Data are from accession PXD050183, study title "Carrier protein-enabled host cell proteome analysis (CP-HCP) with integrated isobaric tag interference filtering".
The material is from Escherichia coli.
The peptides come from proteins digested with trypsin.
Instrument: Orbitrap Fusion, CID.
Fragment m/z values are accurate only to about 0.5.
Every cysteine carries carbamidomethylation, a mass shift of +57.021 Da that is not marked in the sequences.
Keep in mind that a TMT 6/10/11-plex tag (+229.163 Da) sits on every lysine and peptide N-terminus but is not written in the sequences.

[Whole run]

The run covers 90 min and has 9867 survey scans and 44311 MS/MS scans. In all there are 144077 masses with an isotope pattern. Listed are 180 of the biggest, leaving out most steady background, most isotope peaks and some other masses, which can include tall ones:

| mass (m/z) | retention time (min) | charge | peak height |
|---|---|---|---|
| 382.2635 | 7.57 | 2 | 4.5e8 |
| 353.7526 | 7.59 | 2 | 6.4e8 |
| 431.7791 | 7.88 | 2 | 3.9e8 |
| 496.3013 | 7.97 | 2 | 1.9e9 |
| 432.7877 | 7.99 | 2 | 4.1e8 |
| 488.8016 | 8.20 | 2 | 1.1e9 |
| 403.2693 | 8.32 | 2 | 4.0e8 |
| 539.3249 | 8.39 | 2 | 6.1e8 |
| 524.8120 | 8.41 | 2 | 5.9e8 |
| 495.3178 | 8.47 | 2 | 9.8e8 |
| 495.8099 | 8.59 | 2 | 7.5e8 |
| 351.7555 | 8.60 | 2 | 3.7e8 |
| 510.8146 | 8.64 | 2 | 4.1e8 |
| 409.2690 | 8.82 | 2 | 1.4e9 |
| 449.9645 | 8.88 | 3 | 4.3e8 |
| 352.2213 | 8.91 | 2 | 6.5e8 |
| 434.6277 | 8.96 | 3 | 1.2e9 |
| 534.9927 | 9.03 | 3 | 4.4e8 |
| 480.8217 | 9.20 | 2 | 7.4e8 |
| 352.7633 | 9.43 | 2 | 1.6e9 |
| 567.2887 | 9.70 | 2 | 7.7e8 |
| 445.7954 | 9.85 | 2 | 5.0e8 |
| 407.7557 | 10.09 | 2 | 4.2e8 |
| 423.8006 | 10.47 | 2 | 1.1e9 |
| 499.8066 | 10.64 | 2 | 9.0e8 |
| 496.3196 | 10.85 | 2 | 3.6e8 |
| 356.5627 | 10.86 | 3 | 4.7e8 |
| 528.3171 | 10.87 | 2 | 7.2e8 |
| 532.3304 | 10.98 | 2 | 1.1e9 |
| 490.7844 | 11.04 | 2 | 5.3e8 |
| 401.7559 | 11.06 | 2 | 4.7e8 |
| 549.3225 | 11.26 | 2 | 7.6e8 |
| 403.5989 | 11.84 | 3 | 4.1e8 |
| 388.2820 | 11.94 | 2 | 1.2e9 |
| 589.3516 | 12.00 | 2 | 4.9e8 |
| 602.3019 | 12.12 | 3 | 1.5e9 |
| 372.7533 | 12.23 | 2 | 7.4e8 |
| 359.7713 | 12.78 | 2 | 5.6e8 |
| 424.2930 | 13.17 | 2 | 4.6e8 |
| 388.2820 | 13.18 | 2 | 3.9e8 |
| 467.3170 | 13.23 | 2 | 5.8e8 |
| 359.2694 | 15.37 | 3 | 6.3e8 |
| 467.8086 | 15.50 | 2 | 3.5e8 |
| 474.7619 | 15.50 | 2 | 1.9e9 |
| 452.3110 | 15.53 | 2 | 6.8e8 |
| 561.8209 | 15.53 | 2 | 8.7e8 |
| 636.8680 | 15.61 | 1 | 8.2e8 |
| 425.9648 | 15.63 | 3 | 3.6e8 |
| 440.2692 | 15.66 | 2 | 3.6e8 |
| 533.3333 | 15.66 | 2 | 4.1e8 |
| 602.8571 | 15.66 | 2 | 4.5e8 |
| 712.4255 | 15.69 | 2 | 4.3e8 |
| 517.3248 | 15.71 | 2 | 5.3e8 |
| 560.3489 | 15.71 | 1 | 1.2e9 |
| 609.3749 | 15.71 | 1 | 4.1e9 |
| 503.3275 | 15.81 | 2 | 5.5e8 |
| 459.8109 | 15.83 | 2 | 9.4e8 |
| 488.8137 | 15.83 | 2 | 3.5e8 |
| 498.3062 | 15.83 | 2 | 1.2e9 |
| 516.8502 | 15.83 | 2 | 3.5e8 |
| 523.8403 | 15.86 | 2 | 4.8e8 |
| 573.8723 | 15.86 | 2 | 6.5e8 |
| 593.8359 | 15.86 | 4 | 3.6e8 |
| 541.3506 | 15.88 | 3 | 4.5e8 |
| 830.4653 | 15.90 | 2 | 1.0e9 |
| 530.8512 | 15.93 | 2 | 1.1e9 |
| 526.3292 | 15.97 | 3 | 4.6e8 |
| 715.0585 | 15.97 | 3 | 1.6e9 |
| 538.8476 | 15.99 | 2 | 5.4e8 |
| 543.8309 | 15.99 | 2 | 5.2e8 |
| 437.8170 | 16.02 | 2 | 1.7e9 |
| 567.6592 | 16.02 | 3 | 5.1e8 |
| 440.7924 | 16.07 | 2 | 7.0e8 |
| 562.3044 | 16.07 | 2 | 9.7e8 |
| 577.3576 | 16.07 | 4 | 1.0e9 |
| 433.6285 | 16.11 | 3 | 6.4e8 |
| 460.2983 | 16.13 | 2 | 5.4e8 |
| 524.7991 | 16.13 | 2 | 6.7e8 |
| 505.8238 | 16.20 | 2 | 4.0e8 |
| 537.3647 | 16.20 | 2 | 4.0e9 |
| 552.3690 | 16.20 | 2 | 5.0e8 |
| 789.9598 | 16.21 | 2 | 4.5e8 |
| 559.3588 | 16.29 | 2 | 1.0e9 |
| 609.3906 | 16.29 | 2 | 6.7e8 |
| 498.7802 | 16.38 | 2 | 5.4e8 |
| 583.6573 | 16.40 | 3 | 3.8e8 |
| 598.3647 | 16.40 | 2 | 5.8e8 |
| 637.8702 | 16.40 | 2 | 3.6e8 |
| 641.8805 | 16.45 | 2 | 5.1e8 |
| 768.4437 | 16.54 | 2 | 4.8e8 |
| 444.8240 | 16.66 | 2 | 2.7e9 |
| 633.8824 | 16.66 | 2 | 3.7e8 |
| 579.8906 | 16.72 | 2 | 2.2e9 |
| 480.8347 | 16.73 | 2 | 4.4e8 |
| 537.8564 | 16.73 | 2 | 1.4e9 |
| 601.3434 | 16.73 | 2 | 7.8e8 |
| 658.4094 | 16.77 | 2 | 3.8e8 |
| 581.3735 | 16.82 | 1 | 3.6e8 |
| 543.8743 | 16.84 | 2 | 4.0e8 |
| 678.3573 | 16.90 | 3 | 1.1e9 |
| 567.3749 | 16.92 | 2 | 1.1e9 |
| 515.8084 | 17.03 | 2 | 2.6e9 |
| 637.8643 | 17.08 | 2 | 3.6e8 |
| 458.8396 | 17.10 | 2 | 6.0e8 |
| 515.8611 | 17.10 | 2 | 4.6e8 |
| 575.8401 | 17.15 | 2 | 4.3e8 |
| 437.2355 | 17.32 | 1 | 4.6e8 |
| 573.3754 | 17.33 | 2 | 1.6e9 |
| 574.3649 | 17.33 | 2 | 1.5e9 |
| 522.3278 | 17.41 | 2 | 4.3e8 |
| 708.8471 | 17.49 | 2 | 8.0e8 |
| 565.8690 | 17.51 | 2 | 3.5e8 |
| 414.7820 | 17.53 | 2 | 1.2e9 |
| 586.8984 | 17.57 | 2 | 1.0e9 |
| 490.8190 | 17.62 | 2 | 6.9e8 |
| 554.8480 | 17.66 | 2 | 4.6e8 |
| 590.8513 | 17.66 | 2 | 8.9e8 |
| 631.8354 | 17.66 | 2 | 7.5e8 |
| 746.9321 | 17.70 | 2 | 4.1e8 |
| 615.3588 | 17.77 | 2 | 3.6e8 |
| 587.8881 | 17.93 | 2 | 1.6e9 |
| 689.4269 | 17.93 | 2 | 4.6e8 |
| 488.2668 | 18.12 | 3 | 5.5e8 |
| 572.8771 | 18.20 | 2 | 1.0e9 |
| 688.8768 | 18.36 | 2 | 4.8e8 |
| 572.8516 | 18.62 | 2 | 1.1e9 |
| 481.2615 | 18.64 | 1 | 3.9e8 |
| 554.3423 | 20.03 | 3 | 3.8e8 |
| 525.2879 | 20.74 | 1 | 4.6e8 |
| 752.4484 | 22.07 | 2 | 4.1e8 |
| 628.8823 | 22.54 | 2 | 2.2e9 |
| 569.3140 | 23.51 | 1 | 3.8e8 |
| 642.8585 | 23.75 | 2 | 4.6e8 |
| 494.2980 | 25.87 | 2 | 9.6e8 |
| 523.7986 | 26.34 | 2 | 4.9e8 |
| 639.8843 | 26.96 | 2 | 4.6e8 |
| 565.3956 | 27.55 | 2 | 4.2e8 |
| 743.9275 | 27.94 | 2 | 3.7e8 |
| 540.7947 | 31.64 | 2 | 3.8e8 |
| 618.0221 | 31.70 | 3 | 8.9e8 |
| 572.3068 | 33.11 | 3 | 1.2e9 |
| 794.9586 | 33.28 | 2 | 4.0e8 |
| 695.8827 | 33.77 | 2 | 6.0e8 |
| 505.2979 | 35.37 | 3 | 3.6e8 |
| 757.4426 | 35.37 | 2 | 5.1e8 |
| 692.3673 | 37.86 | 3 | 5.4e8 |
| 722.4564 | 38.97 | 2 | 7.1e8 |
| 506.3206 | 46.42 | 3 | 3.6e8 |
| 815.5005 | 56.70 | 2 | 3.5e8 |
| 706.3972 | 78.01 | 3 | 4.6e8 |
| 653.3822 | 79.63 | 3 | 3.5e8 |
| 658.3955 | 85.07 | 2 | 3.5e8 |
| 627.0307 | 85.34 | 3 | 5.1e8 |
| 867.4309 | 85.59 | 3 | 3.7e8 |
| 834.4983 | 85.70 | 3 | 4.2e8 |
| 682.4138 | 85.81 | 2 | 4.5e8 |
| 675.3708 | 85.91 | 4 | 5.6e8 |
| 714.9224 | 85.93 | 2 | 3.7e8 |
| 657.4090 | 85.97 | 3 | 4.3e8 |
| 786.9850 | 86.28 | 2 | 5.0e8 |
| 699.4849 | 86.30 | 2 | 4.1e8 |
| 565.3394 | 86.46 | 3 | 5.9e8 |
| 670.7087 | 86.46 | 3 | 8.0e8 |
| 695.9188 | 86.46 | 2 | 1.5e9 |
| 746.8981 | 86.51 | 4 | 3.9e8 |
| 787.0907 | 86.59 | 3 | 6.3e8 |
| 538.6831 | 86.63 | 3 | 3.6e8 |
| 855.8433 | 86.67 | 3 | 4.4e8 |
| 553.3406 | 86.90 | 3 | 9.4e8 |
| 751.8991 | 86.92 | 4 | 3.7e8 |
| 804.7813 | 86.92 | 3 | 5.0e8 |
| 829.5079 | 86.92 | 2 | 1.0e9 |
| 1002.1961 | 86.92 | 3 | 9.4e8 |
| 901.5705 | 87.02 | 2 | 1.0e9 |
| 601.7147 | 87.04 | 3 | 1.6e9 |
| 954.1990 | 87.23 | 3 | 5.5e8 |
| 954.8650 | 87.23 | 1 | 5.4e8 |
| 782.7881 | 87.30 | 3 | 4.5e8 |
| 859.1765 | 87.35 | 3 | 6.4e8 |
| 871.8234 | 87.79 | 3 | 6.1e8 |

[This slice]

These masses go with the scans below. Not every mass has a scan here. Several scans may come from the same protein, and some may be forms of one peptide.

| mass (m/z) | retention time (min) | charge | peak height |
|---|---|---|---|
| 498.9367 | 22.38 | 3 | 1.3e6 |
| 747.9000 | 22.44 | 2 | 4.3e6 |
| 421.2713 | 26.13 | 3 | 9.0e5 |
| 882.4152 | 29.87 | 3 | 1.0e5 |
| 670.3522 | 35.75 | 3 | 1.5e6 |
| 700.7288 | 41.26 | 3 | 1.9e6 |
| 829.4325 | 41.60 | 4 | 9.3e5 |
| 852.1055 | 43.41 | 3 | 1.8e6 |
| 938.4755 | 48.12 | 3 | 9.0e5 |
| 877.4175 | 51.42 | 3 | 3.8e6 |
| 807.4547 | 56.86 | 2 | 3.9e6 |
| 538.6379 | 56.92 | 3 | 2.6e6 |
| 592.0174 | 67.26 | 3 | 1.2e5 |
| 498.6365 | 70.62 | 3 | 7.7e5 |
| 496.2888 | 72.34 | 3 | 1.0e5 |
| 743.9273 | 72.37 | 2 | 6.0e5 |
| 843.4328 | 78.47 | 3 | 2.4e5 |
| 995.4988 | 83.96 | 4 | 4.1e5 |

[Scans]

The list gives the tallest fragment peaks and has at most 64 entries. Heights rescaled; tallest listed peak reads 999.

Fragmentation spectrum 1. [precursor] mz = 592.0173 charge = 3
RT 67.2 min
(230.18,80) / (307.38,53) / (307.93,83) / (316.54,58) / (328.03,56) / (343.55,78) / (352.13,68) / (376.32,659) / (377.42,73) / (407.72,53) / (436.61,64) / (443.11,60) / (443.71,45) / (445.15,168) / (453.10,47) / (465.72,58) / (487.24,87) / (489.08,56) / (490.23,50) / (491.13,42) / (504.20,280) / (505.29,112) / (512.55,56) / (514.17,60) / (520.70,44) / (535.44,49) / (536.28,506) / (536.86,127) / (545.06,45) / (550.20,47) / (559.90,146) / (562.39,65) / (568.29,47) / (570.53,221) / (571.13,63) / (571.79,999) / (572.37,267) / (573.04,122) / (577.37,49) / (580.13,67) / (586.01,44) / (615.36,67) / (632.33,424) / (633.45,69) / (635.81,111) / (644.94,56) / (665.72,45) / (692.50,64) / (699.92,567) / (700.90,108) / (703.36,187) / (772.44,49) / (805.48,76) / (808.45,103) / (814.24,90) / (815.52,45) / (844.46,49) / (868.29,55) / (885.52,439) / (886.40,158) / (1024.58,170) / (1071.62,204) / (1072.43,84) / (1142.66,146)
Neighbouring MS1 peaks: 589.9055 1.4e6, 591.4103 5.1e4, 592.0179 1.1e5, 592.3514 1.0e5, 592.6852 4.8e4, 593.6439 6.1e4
Potential peptides:
- LEQTLAWAQQK	very high, 99%
From: Bifunctional protein TrpGD (trpGD, P00904)
Fragment annotation: b8(2+) (571.79) | y1 (376.32) | b10(2+) (699.92) | b7(2+) (536.28) | b6 (885.52) | y3 (632.33) | y2 (504.20) | a3 (572.37) | b7 (1071.62) | y4 (703.36) | y5(2+) (445.15) | b6 13C (886.40) | b8 (1142.66) | y2 13C (505.29) | b9(2+) (635.81) | y2-NH3 (487.24) | b7 13C (1072.43) | y1 13C (377.42) | y3 13C (633.45) | y3-NH3 (615.36) | b5(2+) (407.72)

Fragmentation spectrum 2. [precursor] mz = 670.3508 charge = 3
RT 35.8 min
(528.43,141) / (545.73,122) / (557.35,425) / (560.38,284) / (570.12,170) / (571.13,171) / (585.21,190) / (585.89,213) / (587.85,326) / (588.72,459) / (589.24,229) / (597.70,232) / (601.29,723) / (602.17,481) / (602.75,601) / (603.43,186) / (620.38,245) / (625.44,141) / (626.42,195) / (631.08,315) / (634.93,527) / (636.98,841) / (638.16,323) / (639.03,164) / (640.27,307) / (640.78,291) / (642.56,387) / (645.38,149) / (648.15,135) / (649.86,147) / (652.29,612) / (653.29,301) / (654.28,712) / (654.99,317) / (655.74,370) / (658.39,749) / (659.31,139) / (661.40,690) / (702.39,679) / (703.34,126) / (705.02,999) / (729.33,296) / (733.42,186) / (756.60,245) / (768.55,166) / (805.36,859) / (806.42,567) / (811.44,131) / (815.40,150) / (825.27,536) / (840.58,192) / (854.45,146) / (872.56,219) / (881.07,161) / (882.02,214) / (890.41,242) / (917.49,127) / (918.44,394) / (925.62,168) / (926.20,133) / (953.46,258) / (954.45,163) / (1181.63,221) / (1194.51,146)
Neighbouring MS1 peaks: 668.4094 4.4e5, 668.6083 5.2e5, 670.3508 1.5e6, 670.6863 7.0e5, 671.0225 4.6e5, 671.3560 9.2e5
Potential peptides:
- NIYIDDSSGLTPTEVR	high, 90%
From: Replicative DNA helicase DnaB (dnaB, Q8X5V3)
Fragment annotation: b11(2+) (705.02) | y5 (601.29) | b10(2+) (654.28) | y6 (702.39) | b15(2+) (918.44) | b3 (620.38) | b9(2+) (597.70) | y8 (872.56) | b3-NH3 (603.43) | b4 (733.42) | y7 (815.40) | b9 (1194.51) | y6 13C (703.34)

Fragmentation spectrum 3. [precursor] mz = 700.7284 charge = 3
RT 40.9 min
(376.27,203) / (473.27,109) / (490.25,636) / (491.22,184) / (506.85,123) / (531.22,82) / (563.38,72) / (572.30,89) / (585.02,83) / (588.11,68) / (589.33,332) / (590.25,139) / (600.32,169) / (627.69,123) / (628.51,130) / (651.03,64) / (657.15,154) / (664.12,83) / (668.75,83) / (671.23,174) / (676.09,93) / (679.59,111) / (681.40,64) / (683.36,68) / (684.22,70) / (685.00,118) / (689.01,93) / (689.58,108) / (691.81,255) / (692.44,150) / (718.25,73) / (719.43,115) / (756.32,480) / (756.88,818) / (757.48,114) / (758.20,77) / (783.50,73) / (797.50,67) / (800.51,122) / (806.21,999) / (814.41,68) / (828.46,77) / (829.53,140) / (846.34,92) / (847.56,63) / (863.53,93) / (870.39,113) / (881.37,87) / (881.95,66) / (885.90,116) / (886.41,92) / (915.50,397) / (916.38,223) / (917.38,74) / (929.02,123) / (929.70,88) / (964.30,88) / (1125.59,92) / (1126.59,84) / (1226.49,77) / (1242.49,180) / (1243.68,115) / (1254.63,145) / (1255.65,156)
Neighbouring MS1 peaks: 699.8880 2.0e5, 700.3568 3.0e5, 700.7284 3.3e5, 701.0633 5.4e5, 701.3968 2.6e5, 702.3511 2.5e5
Potential peptides:
- QEIVTDPLEQEVNK	very high, 99%
From: NADH-quinone oxidoreductase subunit B (nuoB, P0AFC9)
Fragment annotation: b12(2+) (806.21) | b11(2+) (756.88) | y2 (490.25) | b6 (915.50) | y3 (589.33) | b10(2+) (691.81) | b6 13C (916.38) | y1 (376.27) | y2 13C (491.22) | b3 (600.32) | b9 (1254.63) | y3 13C (590.25) | b7(2+) (506.85) | b5 (800.51) | y2-NH3 (473.27) | b8 (1125.59) | y5 (846.34) | a3 or y3-NH3 (572.30) | y5-H2O (828.46) | b5-NH3 (783.50) | b8(2+) (563.38) | b4-H2O (681.40) | y9(2+) (651.03)

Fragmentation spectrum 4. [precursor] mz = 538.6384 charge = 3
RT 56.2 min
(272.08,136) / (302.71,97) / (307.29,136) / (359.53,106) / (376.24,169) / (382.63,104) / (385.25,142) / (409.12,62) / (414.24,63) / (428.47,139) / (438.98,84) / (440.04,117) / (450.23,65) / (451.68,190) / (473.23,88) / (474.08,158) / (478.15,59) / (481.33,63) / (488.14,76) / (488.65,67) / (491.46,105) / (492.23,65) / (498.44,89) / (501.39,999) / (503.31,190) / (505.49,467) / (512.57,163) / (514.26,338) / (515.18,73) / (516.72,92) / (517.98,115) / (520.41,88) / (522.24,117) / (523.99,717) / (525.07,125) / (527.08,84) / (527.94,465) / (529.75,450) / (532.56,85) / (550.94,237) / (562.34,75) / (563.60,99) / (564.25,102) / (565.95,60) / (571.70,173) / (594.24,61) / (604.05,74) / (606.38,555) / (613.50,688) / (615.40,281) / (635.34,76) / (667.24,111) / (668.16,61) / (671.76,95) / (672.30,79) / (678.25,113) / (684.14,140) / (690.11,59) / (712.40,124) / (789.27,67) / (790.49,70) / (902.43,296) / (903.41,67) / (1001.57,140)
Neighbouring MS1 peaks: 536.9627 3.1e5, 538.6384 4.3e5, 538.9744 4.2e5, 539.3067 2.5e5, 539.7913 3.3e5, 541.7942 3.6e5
Potential peptides:
- VTDEDLVVEIPR	very high, 99%
From: 2Fe-2S ferredoxin (fdx, P0A9R5)
Fragment annotation: b7(2+) (501.39) | y5 (613.50) | b9-H2O(2+) (606.38) | y4 (514.26) | b6 (902.43) | b9(2+) (615.40) | b8(2+) (550.94) | b6(2+) (451.68) | y3 (385.25) | b7 (1001.57) | y5(2+) (307.29) | y2 (272.08) | y6 (712.40) | b10(2+) (671.76) | prec-H2O(3+) (532.56) | y4 13C (515.18) | b5 (789.27) | b6 13C (903.41)

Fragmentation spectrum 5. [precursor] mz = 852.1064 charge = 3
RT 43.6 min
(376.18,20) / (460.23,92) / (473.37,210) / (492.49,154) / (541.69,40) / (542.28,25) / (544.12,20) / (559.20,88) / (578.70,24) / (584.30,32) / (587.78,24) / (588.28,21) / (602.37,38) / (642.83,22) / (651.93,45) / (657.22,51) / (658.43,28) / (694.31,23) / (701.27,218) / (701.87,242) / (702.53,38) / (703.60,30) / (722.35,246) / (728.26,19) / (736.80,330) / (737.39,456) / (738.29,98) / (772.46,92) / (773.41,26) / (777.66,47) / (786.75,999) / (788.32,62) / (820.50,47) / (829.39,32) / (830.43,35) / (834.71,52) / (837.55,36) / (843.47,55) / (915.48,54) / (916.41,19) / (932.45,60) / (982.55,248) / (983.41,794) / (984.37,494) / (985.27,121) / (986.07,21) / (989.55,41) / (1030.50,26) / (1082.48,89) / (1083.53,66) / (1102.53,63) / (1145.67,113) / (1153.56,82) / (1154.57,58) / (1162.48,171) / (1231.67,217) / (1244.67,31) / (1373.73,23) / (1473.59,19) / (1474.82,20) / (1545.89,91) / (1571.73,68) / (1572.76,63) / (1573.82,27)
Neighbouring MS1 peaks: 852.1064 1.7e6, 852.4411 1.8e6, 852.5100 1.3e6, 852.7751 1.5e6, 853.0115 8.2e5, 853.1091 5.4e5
Potential peptides:
- SLDELQDGSQVAVPNDPTNLGR	high, 90%
From: D-methionine-binding lipoprotein MetQ (metQ, Q8X8V9)
Fragment annotation: b13(2+) (786.75) | y9 (983.41) | y9 13C (984.37) | b12(2+) (736.80) | b11(2+) (701.27) | b20(2+) (1162.48) | y9(2+) (492.49) | y7 (772.46) | y10 (1082.48) | y11 (1153.56) | b13 (1571.73) | y10 13C (1083.53) | b13 13C (1572.76) | y11 13C (1154.57) | b6 (915.48) | y6 (657.22) | y16(2+) (820.50) | y10(2+) (541.69) | y7 13C (773.41) | b7 (1030.50) | y5-H2O (542.28) | b6 13C (916.41)

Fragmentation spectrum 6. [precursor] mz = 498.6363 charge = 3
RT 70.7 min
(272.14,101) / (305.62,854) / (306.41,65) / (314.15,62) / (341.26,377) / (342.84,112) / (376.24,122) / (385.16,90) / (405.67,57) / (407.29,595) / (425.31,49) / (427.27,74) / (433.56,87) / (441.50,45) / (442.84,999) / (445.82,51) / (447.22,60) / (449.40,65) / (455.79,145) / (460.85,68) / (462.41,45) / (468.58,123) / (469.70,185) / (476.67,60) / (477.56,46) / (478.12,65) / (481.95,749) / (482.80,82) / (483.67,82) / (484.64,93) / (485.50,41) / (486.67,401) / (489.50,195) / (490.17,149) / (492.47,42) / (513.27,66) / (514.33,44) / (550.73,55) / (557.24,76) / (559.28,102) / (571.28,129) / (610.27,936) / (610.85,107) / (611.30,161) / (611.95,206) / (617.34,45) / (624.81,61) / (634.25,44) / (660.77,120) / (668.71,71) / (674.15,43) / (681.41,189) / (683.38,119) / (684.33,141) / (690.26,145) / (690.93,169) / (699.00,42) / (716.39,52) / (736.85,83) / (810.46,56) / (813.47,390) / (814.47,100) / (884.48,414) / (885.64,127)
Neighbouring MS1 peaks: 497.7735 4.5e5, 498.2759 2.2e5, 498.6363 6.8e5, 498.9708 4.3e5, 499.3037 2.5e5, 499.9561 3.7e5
Potential peptides:
- IVELEAPQLPR	very high, 99%
From: D-methionine-binding lipoprotein MetQ (metQ, Q8X8V9)
Fragment annotation: b6(2+) (442.84) | y5 (610.27) | y5(2+) (305.62) | b5(2+) (407.29) | b6 (884.48) | b5 (813.47) | y6(2+) (341.26) | b9(2+) (611.95) | y6 (681.41) | b4 (684.33) | b3 (571.28) | b6 13C (885.64) | y2 (272.14) | b5 13C (814.47) | y3 (385.16) | y4 (513.27) | y7(2+) (405.67) | y7 (810.46) | y8(2+) (462.41)

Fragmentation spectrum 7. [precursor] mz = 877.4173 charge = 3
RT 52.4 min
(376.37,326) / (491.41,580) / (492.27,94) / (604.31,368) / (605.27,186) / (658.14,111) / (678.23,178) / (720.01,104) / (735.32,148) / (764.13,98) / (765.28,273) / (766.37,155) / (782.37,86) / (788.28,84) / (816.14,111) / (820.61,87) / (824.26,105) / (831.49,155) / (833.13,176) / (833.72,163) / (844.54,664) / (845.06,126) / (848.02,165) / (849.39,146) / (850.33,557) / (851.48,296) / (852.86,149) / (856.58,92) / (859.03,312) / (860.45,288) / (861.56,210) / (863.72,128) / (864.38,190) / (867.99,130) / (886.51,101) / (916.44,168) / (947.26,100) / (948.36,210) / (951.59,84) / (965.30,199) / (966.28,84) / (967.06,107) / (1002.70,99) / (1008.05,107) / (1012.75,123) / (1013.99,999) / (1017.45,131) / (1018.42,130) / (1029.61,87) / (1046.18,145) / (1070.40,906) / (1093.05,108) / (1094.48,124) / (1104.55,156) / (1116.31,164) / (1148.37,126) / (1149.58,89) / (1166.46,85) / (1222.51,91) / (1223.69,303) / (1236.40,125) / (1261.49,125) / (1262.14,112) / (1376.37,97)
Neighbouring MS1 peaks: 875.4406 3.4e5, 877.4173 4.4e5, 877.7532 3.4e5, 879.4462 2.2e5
Potential peptides:
- EGFDSLPESSEQ[Deamidated]EDDMLDK	low, 55%
- EGFDSLPESSEQEDDMLDK with an M+1 precursor	very low, 35%
Either deamidation, or the instrument picked a heavier isotope.
From: 2Fe-2S ferredoxin (fdx, P0A9R5)
Fragment annotation, assuming the first: b16(2+) (1013.99) | b17(2+) (1070.40) | y2 (491.41) | y5 (850.33) | y3 (604.31) | y1 (376.37) | y8 (1223.69) | y5 13C (851.48) | b6-H2O (860.45) | b5 (765.28) | b15(2+) or y6-NH3 (948.36) | y6 (965.30) | y3 13C (605.27) | b4 (678.23) | b8 (1104.55) | b5 13C (766.37) | y4 (735.32) | y7 (1094.48) | y11(2+) (764.13) | y2 13C (492.27) | y6 13C (966.28)

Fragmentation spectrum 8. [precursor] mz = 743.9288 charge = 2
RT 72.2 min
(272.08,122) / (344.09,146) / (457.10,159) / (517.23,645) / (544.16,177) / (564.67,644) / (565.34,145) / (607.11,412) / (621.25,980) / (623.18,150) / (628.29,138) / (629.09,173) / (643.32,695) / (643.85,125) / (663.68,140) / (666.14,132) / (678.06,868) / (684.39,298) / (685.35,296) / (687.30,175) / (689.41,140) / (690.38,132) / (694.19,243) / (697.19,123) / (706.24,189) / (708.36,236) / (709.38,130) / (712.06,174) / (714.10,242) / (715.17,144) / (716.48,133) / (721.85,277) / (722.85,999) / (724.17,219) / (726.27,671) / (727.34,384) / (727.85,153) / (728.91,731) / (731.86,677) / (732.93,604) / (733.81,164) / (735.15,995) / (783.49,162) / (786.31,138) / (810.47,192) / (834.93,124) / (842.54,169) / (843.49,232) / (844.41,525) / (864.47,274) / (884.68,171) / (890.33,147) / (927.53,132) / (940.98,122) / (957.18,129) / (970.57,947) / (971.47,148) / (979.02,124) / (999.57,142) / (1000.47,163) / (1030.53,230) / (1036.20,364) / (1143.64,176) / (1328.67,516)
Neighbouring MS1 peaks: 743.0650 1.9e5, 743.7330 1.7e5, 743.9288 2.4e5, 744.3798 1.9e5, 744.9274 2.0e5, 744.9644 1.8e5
Potential peptides:
- NIADVLDATVAR	high, 90%
From: Replicative DNA helicase DnaB (dnaB, Q8X5V3)
Fragment annotation: prec-H2O(2+) (735.15) | b7 (970.57) | b4 (643.32) | y5 (517.23) | y8 (844.41) | y10 (1030.53) | y11 (1143.64) | b2 (457.10) | b7 13C (971.47) | b1 (344.09)

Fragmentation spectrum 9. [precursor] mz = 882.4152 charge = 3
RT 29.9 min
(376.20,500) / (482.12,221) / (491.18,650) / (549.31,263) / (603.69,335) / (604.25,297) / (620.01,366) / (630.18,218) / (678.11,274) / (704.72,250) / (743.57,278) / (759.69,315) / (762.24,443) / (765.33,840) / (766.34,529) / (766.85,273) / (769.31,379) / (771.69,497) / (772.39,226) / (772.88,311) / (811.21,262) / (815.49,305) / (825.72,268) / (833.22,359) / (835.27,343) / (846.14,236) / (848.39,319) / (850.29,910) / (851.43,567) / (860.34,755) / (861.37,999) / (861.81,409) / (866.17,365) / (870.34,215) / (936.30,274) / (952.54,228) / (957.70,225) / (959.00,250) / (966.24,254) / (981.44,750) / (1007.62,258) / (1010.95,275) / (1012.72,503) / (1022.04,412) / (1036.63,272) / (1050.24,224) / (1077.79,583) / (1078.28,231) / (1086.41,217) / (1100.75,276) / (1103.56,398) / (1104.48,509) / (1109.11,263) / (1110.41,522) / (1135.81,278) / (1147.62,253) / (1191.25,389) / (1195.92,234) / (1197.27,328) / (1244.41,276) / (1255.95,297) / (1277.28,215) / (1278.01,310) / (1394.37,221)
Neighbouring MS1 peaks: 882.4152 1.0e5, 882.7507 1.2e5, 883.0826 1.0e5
Potential peptides:
- EGFDSLPESSEQEDDM[Oxidation]LDK	very high, 99%
From: 2Fe-2S ferredoxin (fdx, P0A9R5)
Fragment annotation: b5 (765.33) | b6-H2O (860.34) | y6 (981.44) | y2 (491.18) | b17(2+) (1077.79) | b5 13C (766.34) | y7 (1110.41) | b8 (1104.48) | y1 (376.20) | y11(2+) (771.69) | b13(2+) (833.22) | y3 (604.25) | b4 (678.11) | b11(2+) (704.72) | b8-H2O (1086.41)

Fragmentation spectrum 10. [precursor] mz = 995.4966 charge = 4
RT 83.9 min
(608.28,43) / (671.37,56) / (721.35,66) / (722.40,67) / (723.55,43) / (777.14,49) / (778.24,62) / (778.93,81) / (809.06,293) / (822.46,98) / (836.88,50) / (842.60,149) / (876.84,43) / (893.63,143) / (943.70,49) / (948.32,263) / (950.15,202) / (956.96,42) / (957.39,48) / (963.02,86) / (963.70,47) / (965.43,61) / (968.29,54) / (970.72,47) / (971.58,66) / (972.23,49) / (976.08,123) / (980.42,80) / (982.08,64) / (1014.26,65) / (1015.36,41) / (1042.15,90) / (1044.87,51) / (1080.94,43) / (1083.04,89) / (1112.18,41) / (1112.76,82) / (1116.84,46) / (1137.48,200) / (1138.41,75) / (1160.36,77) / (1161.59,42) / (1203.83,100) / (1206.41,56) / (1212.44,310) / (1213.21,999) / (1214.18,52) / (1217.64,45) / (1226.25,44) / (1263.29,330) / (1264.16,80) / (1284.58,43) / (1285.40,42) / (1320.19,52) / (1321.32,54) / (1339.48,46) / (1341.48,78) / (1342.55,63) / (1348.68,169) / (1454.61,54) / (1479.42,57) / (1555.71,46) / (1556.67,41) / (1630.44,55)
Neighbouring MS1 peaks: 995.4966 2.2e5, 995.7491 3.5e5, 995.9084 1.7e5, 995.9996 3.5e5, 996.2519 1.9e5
Potential peptides:
- SYQLTAEDFGLTPYHQEQLAGGTPEENRDILTR	high, 90%
From: Bifunctional protein TrpGD (trpGD, P00904)
Fragment annotation: y22(2+) (1263.29) | y21(2+) (1212.44) | y21(3+) (809.06) | y25(3+) (948.32) | y17(2+) (950.15) | b8 (1137.48) | y22(3+) (842.60) | b6 (893.63) | y21-H2O(2+) (1203.83) | b5 (822.46) | b10 (1341.48) | b8 13C (1138.41) | b4 (721.35) | b10 13C (1342.55) | y26(2+) (1479.42) | b11 (1454.61) | b12 (1555.71) | b19(2+) (1226.25) | b3 (608.28) | b9 (1284.58) | b9 13C (1285.40) | b12 13C (1556.67)

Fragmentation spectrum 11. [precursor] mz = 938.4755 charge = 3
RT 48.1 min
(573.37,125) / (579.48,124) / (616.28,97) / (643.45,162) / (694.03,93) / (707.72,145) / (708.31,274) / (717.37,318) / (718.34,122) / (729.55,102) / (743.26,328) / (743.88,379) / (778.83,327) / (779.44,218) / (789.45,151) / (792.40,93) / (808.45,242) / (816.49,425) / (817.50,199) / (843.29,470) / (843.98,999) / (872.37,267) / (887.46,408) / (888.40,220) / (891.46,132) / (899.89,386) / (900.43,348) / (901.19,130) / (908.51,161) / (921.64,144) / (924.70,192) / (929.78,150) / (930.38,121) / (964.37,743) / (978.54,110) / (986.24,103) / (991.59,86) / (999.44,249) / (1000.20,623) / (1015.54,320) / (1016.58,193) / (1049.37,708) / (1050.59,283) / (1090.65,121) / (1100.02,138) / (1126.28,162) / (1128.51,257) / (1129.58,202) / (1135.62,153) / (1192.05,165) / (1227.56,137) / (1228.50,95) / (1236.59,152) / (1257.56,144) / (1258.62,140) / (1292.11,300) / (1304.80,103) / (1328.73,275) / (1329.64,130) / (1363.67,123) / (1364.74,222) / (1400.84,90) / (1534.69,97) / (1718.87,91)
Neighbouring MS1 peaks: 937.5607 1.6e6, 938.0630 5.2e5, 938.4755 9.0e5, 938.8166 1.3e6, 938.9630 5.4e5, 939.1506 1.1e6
Potential peptides:
- ERQEQQEQEAAELQAVTAIAEGR	high, 90%
From: DNA-directed RNA polymerase subunit omega (rpoZ, P0A802)
Fragment annotation: b14(2+) (964.37) | b16(2+) (1049.37) | b12(2+) (843.29) | y8 (816.49) | y9 (887.46) | b13(2+) (899.89) | b5 (900.43) | b10(2+) (743.26) | b11(2+) (778.83) | y10 (1015.54) | y7 (717.37) | b21(2+) (1292.11) | y13 (1328.73) | b9(2+) (708.31) | y11 (1128.51) | b15(2+) (999.44) | y9 13C (888.40) | y8 13C (817.50) | y10 13C (1016.58) | b19(2+) (1192.05) | b3 or b8(2+) (643.45) | b18-H2O(2+) (1126.28) | y12 or a8 (1257.56) | b17(2+) (1100.02) | y13 13C (1329.64) | b7(2+) (579.48) | y7 13C (718.34) | b17-H2O(2+) (1090.65) | y6 (616.28)

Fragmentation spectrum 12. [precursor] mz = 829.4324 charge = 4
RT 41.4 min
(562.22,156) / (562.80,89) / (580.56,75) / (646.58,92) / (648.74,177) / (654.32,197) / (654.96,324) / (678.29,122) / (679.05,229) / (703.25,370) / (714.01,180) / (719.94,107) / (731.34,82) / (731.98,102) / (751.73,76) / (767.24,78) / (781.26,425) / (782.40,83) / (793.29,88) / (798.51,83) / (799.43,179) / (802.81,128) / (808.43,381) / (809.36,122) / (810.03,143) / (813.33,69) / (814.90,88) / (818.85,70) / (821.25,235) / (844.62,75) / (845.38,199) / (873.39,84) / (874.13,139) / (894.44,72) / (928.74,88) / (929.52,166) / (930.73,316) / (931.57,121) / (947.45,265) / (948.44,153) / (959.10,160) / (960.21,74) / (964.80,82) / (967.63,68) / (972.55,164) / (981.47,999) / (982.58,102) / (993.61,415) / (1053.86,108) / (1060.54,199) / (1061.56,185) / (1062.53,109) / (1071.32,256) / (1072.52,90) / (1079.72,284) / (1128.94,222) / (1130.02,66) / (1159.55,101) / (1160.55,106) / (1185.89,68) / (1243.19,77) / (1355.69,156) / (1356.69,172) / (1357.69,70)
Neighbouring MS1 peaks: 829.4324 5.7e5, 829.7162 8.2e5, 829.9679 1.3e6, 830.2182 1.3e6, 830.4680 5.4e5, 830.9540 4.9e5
Potential peptides: none found

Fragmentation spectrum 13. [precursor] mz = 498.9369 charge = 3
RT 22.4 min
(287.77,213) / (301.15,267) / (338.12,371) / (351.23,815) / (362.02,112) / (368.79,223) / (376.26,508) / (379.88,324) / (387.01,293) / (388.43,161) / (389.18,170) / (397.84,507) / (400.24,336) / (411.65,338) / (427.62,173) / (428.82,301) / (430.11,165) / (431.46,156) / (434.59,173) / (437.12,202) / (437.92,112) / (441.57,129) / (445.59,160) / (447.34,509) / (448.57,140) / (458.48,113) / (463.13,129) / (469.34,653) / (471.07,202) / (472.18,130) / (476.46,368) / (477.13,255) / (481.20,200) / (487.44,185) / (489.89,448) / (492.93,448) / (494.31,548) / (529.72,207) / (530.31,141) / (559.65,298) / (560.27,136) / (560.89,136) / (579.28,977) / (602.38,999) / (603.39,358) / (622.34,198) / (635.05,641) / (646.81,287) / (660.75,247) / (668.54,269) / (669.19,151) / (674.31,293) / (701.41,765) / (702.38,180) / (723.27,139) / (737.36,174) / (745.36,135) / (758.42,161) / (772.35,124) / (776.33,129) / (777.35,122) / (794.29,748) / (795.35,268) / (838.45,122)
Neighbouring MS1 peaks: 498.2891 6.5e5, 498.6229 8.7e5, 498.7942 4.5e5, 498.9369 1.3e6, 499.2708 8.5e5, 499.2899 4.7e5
Potential peptides:
- SWVVGDQGVYR	very high, 99%
From: NADH-quinone oxidoreductase subunit B (nuoB, P0AFC9)
Fragment annotation: b3 (602.38) | b9(2+) (579.28) | b4 (701.41) | y7 (794.29) | y4 (494.31) | y8(2+) (447.34) | y7(2+) (397.84) | prec-H2O(3+) (492.93) | y2 (338.12) | b3 13C (603.39) | b5(2+) (379.88) | y7 13C (795.35) | b10(2+) (660.75) | b8(2+) (529.72) | y3 or b6(2+) (437.12) | y5 (622.34) | b4 13C (702.38) | y6 (737.36) | b5 (758.42)

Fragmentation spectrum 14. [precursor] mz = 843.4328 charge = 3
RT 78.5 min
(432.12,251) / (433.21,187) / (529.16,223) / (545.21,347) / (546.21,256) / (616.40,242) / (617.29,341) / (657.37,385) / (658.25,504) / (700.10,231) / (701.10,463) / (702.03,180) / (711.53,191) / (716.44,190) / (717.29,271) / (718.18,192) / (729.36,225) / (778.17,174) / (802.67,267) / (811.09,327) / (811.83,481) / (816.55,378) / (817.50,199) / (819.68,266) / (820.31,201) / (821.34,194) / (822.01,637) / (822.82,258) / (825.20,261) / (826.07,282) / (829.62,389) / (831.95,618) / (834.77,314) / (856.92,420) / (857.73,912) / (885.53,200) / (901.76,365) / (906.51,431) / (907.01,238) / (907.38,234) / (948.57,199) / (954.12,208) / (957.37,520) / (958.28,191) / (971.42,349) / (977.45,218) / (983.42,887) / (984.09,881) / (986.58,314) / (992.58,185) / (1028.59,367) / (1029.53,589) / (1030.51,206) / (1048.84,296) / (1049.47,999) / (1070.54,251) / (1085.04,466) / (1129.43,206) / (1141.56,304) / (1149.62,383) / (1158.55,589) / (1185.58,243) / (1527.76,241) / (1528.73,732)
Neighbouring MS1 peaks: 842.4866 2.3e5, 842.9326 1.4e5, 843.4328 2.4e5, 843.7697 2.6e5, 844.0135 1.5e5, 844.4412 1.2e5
Relative to scan 11, the neutral mass is about 285.13 Da lighter. The peaks in common include scan 11's y6, y7 and y8. Shifted by that mass, divided by the ion's charge: scan 11's b12(2+) to 701.10 (b10(2+) here), b15(2+) to 856.92 (b13(2+) here), b16(2+) to 906.51 (b14(2+) here), b19(2+) to 1049.47 (b17(2+) here).
Potential peptides:
- QEQQEQEAAELQAVTAIAEGR	high, 90%
From: DNA-directed RNA polymerase subunit omega (rpoZ, P0A802)
Fragment annotation: b17(2+) (1049.47) | b16-H2O(2+) or b6-NH3 (983.42) | y15 (1528.73) | y18(2+) or b15(2+) (957.37) | b18(2+) (1085.04) | b10(2+) (701.10) | b14(2+) (906.51) | b13(2+) (856.92) | y8 (816.55) | y5 (545.21) | y7 (717.29) | y4 (432.12) | y6 (616.40) | b7 (1129.43) | y8 13C (817.50) | b16(2+) (992.58)

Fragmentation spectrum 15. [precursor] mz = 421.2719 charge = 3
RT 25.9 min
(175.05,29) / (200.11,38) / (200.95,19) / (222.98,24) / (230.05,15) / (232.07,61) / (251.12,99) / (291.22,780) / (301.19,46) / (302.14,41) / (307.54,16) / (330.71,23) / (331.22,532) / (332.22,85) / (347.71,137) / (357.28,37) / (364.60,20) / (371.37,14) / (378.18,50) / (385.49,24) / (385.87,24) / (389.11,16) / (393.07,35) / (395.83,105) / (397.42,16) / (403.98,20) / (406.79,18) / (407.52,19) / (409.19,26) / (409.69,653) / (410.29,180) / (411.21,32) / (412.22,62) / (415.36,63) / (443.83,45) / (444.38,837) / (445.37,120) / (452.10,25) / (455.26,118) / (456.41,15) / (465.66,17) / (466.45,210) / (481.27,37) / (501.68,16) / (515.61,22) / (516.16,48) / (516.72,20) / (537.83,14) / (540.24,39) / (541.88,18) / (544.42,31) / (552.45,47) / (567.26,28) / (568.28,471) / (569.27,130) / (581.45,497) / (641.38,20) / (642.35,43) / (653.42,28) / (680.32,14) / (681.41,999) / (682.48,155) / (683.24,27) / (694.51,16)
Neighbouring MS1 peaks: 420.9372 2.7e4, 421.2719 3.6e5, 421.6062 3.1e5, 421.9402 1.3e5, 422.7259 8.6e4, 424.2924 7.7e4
Potential peptides:
- APGLLHIVGR	very high, 99%
From: tRNA(Ile)-lysidine synthase (tilS, Q8X8W8)
Fragment annotation: b5 (681.41) | y4 (444.38) | y5(2+) (291.22) | b6(2+) (409.69) | y3 (331.22) | y5 (581.45) | b4 (568.28) | b7(2+) (466.45) | b5 13C (682.48) | y6(2+) (347.71) | b4 13C (569.27) | y4 13C (445.37) | b3 (455.26) | y2 (232.07) | b1 (301.19) | y9(2+) (481.27) | b9(2+) (544.42) | y1 (175.05) | b3 13C (456.41)

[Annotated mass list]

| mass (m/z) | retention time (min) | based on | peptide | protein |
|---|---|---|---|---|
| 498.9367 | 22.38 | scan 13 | SWVVGDQGVYR | nuoB |
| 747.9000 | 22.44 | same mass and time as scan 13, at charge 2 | SWVVGDQGVYR | nuoB |
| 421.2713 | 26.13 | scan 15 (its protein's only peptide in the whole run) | APGLLHIVGR | tilS (rests on one peptide) |
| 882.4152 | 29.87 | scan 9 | EGFDSLPESSEQEDDM[Oxidation]LDK | fdx |
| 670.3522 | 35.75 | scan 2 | NIYIDDSSGLTPTEVR | dnaB |
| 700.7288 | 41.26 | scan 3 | QEIVTDPLEQEVNK | nuoB |
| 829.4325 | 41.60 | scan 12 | not assigned | - |
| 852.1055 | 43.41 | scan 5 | SLDELQDGSQVAVPNDPTNLGR | metQ |
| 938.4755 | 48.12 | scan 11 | ERQEQQEQEAAELQAVTAIAEGR | rpoZ |
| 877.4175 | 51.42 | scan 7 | EGFDSLPESSEQ[Deamidated]EDDMLDK (uncertain) | fdx |
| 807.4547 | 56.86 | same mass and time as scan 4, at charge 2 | VTDEDLVVEIPR | fdx |
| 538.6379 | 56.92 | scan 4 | VTDEDLVVEIPR | fdx |
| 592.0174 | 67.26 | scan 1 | LEQTLAWAQQK | trpGD |
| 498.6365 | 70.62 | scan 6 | IVELEAPQLPR | metQ |
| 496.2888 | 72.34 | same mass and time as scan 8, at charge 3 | NIADVLDATVAR | dnaB |
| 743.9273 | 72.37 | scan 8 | NIADVLDATVAR | dnaB |
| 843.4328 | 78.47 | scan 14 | QEQQEQEAAELQAVTAIAEGR | rpoZ |
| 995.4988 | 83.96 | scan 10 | SYQLTAEDFGLTPYHQEQLAGGTPEENRDILTR | trpGD |

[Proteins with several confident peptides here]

- Scans 1 and 10: 2 peptides of Bifunctional protein TrpGD (trpGD, P00904). These scans cover residues 183-193 and 442-474 of its 531 residues.
- Scans 2 and 8: 2 peptides of Replicative DNA helicase DnaB (dnaB, Q8X5V3). These scans cover residues 181-192 and 309-324 of its 471 residues.
- Scans 3 and 13: 2 peptides of NADH-quinone oxidoreductase subunit B (nuoB, P0AFC9). These scans cover residues 22-35 and 184-194 of its 220 residues.
- Scans 4, 7 and 9: 2 peptides of 2Fe-2S ferredoxin (fdx, P0A9R5). These scans cover residues 57-75 and 91-102 of its 111 residues.
- Scans 5 and 6: 2 peptides of D-methionine-binding lipoprotein MetQ (metQ, Q8X8V9). These scans cover residues 123-144 and 179-189 of its 271 residues.
- Scans 11 and 14: 2 peptides of DNA-directed RNA polymerase subunit omega (rpoZ, P0A802). These scans cover residues 68-90 of its 91 residues.